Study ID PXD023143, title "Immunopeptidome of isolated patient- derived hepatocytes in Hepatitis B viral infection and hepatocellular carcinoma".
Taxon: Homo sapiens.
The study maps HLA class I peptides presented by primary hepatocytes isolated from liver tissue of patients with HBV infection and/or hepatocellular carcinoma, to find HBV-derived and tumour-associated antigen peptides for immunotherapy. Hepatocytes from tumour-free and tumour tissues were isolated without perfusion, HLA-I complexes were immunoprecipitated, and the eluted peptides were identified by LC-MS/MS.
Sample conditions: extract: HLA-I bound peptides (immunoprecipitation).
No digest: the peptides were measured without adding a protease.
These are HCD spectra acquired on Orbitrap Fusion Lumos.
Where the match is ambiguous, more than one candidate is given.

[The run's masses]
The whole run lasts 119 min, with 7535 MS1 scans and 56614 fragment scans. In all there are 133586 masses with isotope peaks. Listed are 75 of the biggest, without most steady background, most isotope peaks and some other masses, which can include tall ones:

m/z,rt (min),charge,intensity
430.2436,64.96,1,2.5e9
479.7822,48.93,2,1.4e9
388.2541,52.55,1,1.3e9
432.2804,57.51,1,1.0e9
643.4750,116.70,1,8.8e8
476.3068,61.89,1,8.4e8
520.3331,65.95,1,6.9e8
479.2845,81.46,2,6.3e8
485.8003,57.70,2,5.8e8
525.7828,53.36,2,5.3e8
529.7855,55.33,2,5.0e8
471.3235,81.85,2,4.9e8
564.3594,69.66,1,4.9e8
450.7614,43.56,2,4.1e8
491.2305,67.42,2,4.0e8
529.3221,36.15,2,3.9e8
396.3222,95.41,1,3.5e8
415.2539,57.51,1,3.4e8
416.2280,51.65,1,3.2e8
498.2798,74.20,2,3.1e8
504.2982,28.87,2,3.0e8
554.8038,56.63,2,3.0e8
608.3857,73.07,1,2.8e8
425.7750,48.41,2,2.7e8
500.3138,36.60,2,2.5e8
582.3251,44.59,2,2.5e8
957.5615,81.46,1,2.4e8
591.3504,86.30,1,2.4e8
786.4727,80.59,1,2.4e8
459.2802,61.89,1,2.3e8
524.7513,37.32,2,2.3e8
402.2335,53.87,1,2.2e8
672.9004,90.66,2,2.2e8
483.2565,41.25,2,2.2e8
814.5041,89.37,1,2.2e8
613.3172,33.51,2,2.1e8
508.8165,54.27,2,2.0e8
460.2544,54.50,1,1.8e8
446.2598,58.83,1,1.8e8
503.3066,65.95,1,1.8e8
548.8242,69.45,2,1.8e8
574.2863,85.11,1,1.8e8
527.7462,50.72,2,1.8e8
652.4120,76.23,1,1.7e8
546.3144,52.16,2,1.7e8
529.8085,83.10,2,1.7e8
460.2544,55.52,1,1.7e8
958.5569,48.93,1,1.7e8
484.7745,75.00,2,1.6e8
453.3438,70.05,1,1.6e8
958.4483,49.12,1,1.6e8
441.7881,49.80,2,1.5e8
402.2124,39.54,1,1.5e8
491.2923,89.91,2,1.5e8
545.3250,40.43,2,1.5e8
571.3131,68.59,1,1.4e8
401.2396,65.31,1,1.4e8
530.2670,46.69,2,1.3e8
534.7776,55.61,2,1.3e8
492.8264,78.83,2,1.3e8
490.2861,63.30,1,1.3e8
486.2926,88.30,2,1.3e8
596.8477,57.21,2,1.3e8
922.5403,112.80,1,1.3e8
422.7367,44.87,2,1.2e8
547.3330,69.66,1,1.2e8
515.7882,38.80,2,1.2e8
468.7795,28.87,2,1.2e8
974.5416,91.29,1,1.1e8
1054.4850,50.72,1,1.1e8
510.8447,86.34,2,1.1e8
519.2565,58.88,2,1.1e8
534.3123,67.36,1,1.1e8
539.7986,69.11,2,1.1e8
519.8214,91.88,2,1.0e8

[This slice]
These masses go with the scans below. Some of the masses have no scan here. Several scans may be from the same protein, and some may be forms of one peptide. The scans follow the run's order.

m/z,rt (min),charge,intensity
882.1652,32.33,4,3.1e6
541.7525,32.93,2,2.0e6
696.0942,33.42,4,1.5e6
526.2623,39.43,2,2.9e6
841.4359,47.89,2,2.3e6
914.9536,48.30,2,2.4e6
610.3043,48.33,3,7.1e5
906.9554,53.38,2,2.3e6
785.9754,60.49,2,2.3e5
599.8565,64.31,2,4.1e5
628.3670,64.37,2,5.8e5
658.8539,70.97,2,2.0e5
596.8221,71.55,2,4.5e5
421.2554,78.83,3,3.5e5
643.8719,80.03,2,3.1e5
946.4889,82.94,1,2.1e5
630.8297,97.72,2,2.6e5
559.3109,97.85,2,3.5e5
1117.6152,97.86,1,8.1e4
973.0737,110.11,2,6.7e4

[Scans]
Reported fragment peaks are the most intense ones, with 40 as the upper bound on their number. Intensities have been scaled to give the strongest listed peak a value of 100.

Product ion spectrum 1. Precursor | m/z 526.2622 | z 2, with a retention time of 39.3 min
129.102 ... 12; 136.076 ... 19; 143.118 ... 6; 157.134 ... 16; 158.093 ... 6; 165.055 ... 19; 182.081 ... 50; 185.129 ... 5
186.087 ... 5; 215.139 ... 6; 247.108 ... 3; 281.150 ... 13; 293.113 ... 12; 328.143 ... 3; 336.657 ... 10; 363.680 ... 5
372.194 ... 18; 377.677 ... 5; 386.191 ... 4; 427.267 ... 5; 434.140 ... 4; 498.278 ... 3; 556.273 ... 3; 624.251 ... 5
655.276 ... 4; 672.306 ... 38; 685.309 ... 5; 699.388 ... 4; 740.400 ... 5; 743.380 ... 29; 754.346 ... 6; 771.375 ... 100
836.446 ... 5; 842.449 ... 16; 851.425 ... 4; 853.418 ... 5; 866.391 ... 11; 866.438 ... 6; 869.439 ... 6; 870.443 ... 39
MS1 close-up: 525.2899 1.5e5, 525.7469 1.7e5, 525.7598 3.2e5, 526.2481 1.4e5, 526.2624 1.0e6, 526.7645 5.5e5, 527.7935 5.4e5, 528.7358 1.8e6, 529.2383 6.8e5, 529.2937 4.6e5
Proposed peptides:
1) NASRDQVVY [99%]
Source protein: Voltage-gated chloride channel TMC4 (TMC4, Q7Z404)
Annotation: y1 at 182.081 | y2 at 281.150 | y7 at 866.438 | b2 at 186.087 | b6 at 672.306 | b6²⁺ at 336.657 | b7 at 771.375 | b7²⁺ at 386.191 | b8 at 870.443 | b6-NH3 at 655.276 | b6-NH3²⁺ at 328.143 | b7-NH3 at 754.346 | b7-NH3²⁺ at 377.677 | b8-NH3 at 853.418 | a2 at 158.093 | a7 at 743.380 | a8 at 842.449 | Y immonium at 136.076

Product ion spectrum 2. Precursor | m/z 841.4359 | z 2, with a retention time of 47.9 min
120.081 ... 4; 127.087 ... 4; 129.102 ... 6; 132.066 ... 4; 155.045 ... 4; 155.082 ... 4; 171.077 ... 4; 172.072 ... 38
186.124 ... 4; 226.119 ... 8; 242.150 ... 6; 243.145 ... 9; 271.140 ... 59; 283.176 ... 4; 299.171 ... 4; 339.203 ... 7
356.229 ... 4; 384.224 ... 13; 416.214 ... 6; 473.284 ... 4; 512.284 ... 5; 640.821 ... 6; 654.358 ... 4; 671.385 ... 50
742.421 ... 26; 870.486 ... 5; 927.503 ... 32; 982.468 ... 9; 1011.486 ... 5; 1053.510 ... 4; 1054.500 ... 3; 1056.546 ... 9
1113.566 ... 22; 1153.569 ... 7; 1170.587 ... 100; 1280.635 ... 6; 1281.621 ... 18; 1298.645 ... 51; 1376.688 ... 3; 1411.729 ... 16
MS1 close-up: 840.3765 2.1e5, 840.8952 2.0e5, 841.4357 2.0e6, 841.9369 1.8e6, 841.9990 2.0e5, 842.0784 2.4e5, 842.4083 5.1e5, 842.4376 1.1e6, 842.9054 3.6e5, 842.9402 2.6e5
Proposed peptides:
1) GNVLQGGEGQAPTRQAV [99%]
Source protein: Acetyl-CoA acetyltransferase, mitochondrial (ACAT1, P24752)
Annotation: y4 at 473.284 | y6 at 671.385 | y7 at 742.421 | y8 at 870.486 | y9 at 927.503 | y10 at 1056.546 | y11 at 1113.566 | y12 at 1170.587 | y13 at 1298.645 | y14 at 1411.729 | b2 at 172.072 | b3 at 271.140 | b4 at 384.224 | b5 at 512.284 | b11 at 1011.486 | y3-H2O at 299.171 | y6-NH3 at 654.358 | y12-NH3 at 1153.569 | y13-H2O at 1280.635 | y13-NH3 at 1281.621 | y13-H2O²⁺ at 640.821 | b2-NH3 at 155.045 | a3 at 243.145 | a4 at 356.229 | int(LQ) at 242.150

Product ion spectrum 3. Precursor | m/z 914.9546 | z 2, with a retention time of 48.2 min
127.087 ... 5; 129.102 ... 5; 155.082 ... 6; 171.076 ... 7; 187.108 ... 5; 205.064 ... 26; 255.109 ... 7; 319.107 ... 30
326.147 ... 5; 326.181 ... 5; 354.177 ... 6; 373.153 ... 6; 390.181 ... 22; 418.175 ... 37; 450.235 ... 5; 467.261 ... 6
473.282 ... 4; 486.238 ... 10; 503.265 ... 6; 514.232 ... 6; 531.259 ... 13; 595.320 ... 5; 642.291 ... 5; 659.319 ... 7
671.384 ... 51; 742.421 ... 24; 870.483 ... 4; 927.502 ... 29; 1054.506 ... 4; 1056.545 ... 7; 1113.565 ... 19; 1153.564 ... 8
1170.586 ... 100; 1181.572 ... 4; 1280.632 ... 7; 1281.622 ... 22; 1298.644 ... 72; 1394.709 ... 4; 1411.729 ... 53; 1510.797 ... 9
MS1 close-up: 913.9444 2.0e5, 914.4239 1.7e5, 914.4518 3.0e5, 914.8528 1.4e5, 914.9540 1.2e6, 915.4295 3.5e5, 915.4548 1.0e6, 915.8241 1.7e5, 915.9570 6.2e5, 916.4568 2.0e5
Compared with scan 2, the neutral mass is about 147.04 Da heavier. The peaks in common include that scan's y7, y8, y9, y10, y11, y12, y13 and y14. Moved by the same mass: that scan's b2 to 319.107 (b3 here), b3 to 418.175 (b4 here), b4 to 531.259 (b5 here), b5 to 659.319 (b6 here).
Proposed peptides:
1) M[Oxidation]GNVLQGGEGQAPTRQAV [99%]
Source protein: Acetyl-CoA acetyltransferase, mitochondrial (ACAT1, P24752)
Annotation: y4 at 473.282 | y6 at 671.384 | y7 at 742.421 | y8 at 870.483 | y9 at 927.502 | y10 at 1056.545 | y11 at 1113.565 | y12 at 1170.586 | y13 at 1298.644 | y14 at 1411.729 | y15 at 1510.797 | b2 at 205.064 | b3 at 319.107 | b4 at 418.175 | b5 at 531.259 | b6 at 659.319 | y12-NH3 at 1153.564 | y13-H2O at 1280.632 | y13-NH3 at 1281.622 | y14-NH3 at 1394.709 | b3-CH4SO at 255.109 | b4-CH4SO at 354.177 | b5-CH4SO at 467.261 | b5-NH3 at 514.232 | b6-CH4SO at 595.320 | b6-NH3 at 642.291 | a4 at 390.181 | a5 at 503.265

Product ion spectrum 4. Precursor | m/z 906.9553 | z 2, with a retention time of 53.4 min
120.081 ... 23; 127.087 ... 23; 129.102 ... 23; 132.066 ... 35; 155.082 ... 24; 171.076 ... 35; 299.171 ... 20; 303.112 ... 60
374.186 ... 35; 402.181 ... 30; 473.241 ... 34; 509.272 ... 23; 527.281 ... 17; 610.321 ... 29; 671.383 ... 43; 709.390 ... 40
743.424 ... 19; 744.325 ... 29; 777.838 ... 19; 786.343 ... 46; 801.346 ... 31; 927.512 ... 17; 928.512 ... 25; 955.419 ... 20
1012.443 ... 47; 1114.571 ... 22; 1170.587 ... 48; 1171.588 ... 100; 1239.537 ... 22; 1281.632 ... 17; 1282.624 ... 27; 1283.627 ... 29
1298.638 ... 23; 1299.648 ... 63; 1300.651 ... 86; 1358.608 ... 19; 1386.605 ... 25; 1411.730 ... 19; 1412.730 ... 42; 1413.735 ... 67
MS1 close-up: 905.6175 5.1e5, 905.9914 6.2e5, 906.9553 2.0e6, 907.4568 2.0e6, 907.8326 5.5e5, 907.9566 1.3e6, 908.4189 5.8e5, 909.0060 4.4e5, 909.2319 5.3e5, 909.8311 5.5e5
Against scan 3, the neutral mass is about 16.00 Da lighter. Shared peaks include scan 3's y6, y12, y13 and y14. Moved by the same mass: scan 3's b3 to 303.112, b4 to 402.181.
Proposed peptides:
1) MGNVLQGGEGQAPTRQAV [90%]
Source protein: Acetyl-CoA acetyltransferase, mitochondrial (ACAT1, P24752)
Annotation: y6 at 671.383 | y12 at 1170.587 | y13 at 1298.638 | y14 at 1411.730 | b3 at 303.112 | b4 at 402.181 | y3-H2O at 299.171 | a4 at 374.186

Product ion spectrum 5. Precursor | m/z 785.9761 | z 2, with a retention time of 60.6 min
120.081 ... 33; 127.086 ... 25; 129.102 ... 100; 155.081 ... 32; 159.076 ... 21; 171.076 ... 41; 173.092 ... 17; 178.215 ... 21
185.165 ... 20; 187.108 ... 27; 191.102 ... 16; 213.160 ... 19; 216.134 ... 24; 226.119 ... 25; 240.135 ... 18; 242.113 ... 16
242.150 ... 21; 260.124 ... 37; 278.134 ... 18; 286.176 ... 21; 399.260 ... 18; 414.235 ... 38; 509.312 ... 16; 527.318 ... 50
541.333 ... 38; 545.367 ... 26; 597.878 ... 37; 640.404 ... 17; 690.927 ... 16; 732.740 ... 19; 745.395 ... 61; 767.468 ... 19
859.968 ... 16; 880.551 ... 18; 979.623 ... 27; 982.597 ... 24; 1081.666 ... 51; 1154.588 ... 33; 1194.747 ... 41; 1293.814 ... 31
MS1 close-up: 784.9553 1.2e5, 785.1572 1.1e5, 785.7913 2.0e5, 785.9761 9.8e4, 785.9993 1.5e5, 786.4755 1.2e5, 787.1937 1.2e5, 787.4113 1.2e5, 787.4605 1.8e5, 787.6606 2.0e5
Proposed peptides:
1) VSKPTLKEVVIVSAT [90%]
Source protein: Acetyl-CoA acetyltransferase, mitochondrial (ACAT1, P24752)
Annotation: y2 at 191.102 | y3 at 278.134 | b2 at 187.108 | b9 at 982.597 | b10 at 1081.666 | b10²⁺ at 541.333 | b11 at 1194.747 | b11²⁺ at 597.878 | b12 at 1293.814 | b13²⁺ at 690.927 | y2-H2O at 173.092 | y3-H2O at 260.124 | int(VIVS) at 399.260 | int(SKPT) at 414.235

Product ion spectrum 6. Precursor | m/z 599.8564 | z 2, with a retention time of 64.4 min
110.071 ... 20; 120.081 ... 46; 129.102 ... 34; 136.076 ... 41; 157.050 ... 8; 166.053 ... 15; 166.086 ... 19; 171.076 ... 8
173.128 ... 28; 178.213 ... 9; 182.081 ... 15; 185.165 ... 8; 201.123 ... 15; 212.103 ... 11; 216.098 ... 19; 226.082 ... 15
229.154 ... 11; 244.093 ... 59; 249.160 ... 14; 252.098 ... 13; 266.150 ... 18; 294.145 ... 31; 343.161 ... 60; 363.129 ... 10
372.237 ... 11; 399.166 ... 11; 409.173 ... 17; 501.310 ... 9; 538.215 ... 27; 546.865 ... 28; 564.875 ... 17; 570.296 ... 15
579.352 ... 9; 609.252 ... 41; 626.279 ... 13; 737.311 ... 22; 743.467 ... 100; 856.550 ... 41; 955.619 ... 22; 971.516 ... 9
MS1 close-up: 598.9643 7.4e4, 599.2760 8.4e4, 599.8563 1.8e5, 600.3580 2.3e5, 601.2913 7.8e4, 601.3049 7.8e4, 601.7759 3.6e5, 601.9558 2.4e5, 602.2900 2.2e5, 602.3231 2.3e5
Proposed peptides:
1) NEVIPVTVTVK [90%]
Source protein: Acetyl-CoA acetyltransferase, mitochondrial (ACAT1, P24752)
Annotation: y7 at 743.467 | y7²⁺ at 372.237 | y8 at 856.550 | y9 at 955.619 | b2 at 244.093 | b3 at 343.161 | y1-H2O at 129.102 | y2-NH3 at 229.154 | b2-H2O at 226.082 | a2 at 216.098

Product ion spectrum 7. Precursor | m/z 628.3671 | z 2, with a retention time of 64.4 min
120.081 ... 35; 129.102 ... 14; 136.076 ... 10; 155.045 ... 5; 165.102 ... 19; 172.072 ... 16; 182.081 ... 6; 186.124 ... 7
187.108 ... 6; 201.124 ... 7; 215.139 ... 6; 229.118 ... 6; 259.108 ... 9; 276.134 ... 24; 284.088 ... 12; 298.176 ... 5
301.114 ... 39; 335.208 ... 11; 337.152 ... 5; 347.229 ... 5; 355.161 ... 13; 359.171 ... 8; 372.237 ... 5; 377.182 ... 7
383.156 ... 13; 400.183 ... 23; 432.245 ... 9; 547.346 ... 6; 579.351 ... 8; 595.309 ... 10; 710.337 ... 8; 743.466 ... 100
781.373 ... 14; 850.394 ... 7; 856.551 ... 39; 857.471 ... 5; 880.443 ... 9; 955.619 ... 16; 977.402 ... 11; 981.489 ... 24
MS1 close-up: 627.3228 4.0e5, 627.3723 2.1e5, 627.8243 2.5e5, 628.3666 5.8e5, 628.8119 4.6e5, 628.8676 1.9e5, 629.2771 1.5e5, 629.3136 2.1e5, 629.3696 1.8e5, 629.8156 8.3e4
Compared with scan 6, the neutral mass is about 57.02 Da heavier. Recurring here: that scan's y7, y7²⁺, y8 and y9. Moved by the same mass: that scan's b2 to 301.114 (b3 here), b3 to 400.183 (b4 here).
Proposed peptides:
1) GNEVIPVTVTVK [99%]
Source protein: Acetyl-CoA acetyltransferase, mitochondrial (ACAT1, P24752)
Annotation: y3 at 347.229 | y5 at 547.346 | y7 at 743.466 | y7²⁺ at 372.237 | y8 at 856.551 | y9 at 955.619 | b2 at 172.072 | b3 at 301.114 | b4 at 400.183 | y1-H2O at 129.102 | b2-NH3 at 155.045 | b3-NH3 at 284.088 | b4-NH3 at 383.156 | int(VT) at 201.124 | int(EV) at 229.118 | int(PVT) at 298.176

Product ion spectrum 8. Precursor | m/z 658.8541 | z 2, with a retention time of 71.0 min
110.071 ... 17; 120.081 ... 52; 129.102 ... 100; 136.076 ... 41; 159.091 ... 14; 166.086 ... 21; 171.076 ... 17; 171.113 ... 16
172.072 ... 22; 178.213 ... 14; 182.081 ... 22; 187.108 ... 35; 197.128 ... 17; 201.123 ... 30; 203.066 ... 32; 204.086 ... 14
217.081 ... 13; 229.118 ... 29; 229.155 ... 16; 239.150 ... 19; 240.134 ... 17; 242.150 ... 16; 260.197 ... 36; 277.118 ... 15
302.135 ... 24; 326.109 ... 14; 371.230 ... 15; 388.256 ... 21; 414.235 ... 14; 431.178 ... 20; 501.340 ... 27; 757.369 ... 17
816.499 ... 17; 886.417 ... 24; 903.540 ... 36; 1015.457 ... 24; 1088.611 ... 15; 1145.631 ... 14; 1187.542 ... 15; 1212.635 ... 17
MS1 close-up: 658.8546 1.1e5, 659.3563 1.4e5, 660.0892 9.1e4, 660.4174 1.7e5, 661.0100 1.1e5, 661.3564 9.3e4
Proposed peptides:
1) NGGGGASAMLIQKL [99%]
Source protein: Acetyl-CoA acetyltransferase, mitochondrial (ACAT1, P24752)
Annotation: y2 at 260.197 | y3 at 388.256 | y4 at 501.340 | y7 at 816.499 | y8 at 903.540 | y11 at 1088.611 | y12 at 1145.631 | b2 at 172.072 | y3-NH3 at 371.230 | b5-NH3 at 326.109

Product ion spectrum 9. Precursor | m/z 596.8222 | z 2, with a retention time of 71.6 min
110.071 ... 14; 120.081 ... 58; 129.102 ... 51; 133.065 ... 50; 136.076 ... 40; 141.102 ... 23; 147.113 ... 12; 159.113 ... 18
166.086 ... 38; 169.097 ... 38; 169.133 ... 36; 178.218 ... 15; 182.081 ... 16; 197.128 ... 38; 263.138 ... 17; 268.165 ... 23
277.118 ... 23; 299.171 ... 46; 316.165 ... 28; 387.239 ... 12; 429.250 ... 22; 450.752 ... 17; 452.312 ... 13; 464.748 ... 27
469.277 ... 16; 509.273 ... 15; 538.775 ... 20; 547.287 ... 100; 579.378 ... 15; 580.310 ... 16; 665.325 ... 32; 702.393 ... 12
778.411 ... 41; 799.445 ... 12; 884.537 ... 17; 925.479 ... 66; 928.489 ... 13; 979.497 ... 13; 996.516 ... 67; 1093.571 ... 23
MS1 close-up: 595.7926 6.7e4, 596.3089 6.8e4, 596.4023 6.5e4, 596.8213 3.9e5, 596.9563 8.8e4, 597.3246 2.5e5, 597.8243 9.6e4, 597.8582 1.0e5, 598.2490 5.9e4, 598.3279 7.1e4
Proposed peptides:
1) VPAFLKNQEF [99%]
Source protein: Nestin (NES, P48681)
Annotation: y1 at 166.086 | y5 at 665.325 | y6 at 778.411 | y7 at 925.479 | y8 at 996.516 | y9 at 1093.571 | y9²⁺ at 547.287 | b2 at 197.128 | b3 at 268.165 | y2-H2O at 277.118 | y8-NH3 at 979.497 | y9-NH3²⁺ at 538.775 | a2 at 169.133 | int(PA-CO) at 141.102 | int(PA) at 169.097 | int(PAF) at 316.165 | int(PAFL) at 429.250 | F immonium at 120.081

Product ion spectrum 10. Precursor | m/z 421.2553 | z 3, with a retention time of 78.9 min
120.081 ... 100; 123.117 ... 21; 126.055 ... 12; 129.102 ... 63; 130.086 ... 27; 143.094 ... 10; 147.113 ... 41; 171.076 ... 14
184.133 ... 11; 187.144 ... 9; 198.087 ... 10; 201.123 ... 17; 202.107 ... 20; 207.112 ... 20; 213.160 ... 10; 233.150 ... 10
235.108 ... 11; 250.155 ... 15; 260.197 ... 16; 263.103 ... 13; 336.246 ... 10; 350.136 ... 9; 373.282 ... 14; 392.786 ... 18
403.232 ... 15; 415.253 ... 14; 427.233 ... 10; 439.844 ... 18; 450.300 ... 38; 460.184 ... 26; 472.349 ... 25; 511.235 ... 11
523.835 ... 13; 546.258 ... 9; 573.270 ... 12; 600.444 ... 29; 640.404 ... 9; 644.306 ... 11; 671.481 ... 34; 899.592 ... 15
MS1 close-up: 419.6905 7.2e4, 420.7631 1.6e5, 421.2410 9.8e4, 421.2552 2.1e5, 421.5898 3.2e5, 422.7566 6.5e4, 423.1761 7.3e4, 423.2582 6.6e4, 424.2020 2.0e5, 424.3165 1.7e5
Proposed peptides:
1) QSFDLAKVLLK [99%]
Source protein: Sister chromatid cohesion protein PDS5 homolog A (PDS5A, Q29RF7)
Annotation: y1 at 147.113 | y2 at 260.197 | y3 at 373.282 | y3²⁺ at 187.144 | y4 at 472.349 | y5 at 600.444 | y6 at 671.481 | y6²⁺ at 336.246 | y7²⁺ at 392.786 | y8 at 899.592 | y8²⁺ at 450.300 | y9²⁺ at 523.835 | y1-H2O at 129.102 | y1-NH3 at 130.086 | b2-H2O at 198.087 | b4-H2O at 460.184 | b5-H2O at 573.270 | b6-H2O at 644.306 | precursor-H2O³⁺ at 415.253 | int(SF-CO) at 207.112 | int(VL) at 213.160 | int(SF) at 235.108 | int(FD) at 263.103 | int(SFD) at 350.136 | F immonium at 120.081

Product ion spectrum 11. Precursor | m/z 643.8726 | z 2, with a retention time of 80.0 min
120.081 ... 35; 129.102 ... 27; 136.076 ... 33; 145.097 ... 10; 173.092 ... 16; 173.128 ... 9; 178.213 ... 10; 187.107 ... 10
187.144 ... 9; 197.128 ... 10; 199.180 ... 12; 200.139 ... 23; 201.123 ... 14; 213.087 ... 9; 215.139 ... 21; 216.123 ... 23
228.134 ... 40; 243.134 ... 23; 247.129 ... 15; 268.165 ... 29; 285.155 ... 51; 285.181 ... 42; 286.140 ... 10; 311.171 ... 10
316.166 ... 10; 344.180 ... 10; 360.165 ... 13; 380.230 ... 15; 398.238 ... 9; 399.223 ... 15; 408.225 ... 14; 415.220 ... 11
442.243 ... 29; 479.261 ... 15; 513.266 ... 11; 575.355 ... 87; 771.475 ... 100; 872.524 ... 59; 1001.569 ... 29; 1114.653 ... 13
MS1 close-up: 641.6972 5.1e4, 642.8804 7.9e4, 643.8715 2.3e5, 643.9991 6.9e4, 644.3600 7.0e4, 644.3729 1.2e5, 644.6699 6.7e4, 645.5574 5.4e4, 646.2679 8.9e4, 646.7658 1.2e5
Proposed peptides:
1) ATLETPVPAFLK [90%]
Source protein: Nestin (NES, P48681)
Annotation: y5 at 575.355 | y7 at 771.475 | y8 at 872.524 | y9 at 1001.569 | y10 at 1114.653 | b2 at 173.092 | b4 at 415.220 | y1-H2O at 129.102 | b3-H2O at 268.165 | a2 at 145.097 | int(TL-CO) at 187.144 | int(PV) at 197.128 | int(TL) at 215.139 | int(LE) at 243.134 | int(PAF) at 316.166 | int(TLE) at 344.180 | F immonium at 120.081

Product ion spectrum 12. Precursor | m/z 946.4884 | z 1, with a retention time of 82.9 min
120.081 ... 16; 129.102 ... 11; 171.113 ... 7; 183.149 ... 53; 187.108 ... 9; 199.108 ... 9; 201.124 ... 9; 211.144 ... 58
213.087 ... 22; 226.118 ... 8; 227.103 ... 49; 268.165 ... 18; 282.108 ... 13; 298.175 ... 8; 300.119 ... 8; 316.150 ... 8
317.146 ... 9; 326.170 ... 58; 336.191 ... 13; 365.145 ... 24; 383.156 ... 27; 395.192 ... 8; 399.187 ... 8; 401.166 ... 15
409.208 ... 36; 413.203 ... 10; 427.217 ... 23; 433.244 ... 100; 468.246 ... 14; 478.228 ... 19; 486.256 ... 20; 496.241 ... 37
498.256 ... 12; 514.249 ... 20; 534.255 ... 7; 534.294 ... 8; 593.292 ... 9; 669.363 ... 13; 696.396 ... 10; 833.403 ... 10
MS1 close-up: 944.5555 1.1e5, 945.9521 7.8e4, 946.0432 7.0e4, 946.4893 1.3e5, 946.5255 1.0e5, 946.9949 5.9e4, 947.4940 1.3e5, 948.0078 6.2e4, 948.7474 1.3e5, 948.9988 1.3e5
Proposed peptides:
1) LPDSTPLGF [99%]
Source protein: Nestin (NES, P48681)
Annotation: y3 at 336.191 | y4 at 433.244 | y5 at 534.294 | y8 at 833.403 | b2 at 211.144 | b3 at 326.170 | b4 at 413.203 | b5 at 514.249 | b4-H2O at 395.192 | b5-H2O at 496.241 | b6-H2O at 593.292 | a2 at 183.149 | a3 at 298.175 | a5 at 486.256 | int(LG) at 171.113 | int(TP) at 199.108 | int(PD) at 213.087 | int(PLG) at 268.165 | int(PDS-H2O) at 282.108 | int(PDS) at 300.119 | int(PDST) at 401.166 | F immonium at 120.081

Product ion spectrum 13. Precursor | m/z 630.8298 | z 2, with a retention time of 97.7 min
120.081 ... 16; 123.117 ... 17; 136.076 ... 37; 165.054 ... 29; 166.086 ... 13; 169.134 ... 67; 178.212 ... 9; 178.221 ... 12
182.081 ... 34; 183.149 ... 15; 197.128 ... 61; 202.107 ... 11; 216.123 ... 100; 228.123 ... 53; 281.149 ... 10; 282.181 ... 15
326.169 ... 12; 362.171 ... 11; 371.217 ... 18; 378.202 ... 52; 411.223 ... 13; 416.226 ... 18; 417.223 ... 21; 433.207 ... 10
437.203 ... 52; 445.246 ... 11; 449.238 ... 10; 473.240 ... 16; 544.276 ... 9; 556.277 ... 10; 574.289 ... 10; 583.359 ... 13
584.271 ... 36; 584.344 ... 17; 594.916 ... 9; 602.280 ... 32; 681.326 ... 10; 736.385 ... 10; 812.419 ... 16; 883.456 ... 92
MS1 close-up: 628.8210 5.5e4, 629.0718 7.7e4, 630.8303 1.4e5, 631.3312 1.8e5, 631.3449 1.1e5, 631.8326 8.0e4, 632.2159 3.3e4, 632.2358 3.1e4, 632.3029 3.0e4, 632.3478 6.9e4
Proposed peptides:
1) EPIDFPIAPVY [99%]
Source protein: Acetyl-CoA acetyltransferase, mitochondrial (ACAT1, P24752)
Annotation: y1 at 182.081 | y2 at 281.149 | y3 at 378.202 | y4 at 449.238 | b5 at 602.280 | b7 at 812.419 | b8 at 883.456 | b4-H2O at 437.203 | b5-H2O at 584.271 | b6-H2O at 681.326 | a5 at 574.289 | int(PIA) at 282.181 | int(PID) at 326.169 | int(PIDF) at 473.240 | F immonium at 120.081 | Y immonium at 136.076

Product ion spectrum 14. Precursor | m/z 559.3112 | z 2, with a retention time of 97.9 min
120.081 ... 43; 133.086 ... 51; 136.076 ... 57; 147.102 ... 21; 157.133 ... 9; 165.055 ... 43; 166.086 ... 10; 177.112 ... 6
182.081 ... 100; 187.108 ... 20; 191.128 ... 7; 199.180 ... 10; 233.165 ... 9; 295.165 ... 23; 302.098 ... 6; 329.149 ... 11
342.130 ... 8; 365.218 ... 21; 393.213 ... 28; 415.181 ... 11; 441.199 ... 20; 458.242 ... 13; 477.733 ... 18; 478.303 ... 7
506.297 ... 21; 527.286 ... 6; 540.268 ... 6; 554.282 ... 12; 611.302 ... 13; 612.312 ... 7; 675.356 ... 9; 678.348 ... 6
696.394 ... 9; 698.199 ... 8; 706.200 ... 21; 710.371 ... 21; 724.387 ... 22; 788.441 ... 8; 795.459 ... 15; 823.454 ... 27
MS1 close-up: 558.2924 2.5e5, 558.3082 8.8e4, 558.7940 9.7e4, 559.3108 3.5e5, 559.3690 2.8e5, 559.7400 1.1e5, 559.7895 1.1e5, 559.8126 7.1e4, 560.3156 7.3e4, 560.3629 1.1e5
Proposed peptides:
1) VPDEVLGLIY [99%]
Source protein: Voltage-gated chloride channel TMC4 (TMC4, Q7Z404)
Annotation: y1 at 182.081 | y2 at 295.165 | b4 at 441.199 | b5 at 540.268 | b7 at 710.371 | b8 at 823.454 | a8 at 795.459 | int(PDE) at 342.130 | int(PDEVL) at 554.282 | int(PDEVLG) at 611.302 | Y immonium at 136.076

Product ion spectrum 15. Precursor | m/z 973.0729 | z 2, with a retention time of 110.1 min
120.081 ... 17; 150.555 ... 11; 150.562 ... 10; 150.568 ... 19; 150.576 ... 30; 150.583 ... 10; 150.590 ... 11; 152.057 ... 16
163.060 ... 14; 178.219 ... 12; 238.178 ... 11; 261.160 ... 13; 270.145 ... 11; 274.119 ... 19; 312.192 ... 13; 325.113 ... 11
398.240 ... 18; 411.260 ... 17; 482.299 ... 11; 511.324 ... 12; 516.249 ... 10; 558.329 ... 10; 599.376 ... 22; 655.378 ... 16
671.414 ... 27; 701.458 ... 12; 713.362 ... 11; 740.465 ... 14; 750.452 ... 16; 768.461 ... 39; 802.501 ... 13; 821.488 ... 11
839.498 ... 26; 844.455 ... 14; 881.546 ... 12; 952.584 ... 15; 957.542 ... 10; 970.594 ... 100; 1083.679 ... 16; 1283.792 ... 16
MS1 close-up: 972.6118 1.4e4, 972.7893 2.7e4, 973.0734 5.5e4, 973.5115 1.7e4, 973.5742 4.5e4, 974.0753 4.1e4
Proposed peptides:
1) GSFLGSLSLLPATKLGSIAI [90%]
Source protein: Acetyl-CoA acetyltransferase, mitochondrial (ACAT1, P24752)
Annotation: y7 at 701.458 | y8 at 802.501 | y10 at 970.594 | y11 at 1083.679 | y13 at 1283.792 | y10-H2O at 952.584 | b3-H2O at 274.119 | b9-H2O at 844.455 | b10-H2O at 957.542 | int(PAT) at 270.145 | int(PATK) at 398.240 | int(SLLP) at 411.260 | int(PATKL) at 511.324 | F immonium at 120.081

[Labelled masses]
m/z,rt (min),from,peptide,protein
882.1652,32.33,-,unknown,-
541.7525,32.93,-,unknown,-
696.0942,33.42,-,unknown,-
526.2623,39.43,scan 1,NASRDQVVY,TMC4
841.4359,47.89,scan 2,GNVLQGGEGQAPTRQAV,ACAT1
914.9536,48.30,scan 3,M[Oxidation]GNVLQGGEGQAPTRQAV,ACAT1
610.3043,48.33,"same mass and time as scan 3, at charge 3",M[Oxidation]GNVLQGGEGQAPTRQAV,ACAT1
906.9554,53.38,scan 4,MGNVLQGGEGQAPTRQAV,ACAT1
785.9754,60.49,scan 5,VSKPTLKEVVIVSAT,ACAT1
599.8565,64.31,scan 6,NEVIPVTVTVK,ACAT1
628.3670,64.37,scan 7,GNEVIPVTVTVK,ACAT1
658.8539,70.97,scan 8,NGGGGASAMLIQKL,ACAT1
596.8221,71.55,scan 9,VPAFLKNQEF,NES
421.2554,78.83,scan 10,QSFDLAKVLLK,PDS5A
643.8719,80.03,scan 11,ATLETPVPAFLK,NES
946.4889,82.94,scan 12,LPDSTPLGF,NES
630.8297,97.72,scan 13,EPIDFPIAPVY,ACAT1
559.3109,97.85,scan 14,VPDEVLGLIY,TMC4
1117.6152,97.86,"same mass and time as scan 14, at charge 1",VPDEVLGLIY,TMC4
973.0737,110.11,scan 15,GSFLGSLSLLPATKLGSIAI,ACAT1

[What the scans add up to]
- Scans 1 and 14: 2 peptides of Voltage-gated chloride channel TMC4 (TMC4, Q7Z404). These scans cover residues 107-115 and 528-537 of its 712 residues.
- Scans 2, 3, 4, 5, 6, 7, 8, 13 and 15: 8 peptides of Acetyl-CoA acetyltransferase, mitochondrial (ACAT1, P24752). These scans cover residues 34-48, 53-72, 91-108, 232-243, 321-331 and 414-427 of its 427 residues.
- Scans 9, 11 and 12: 3 peptides of Nestin (NES, P48681). These scans cover residues 362-377 and 1295-1303 of its 1621 residues.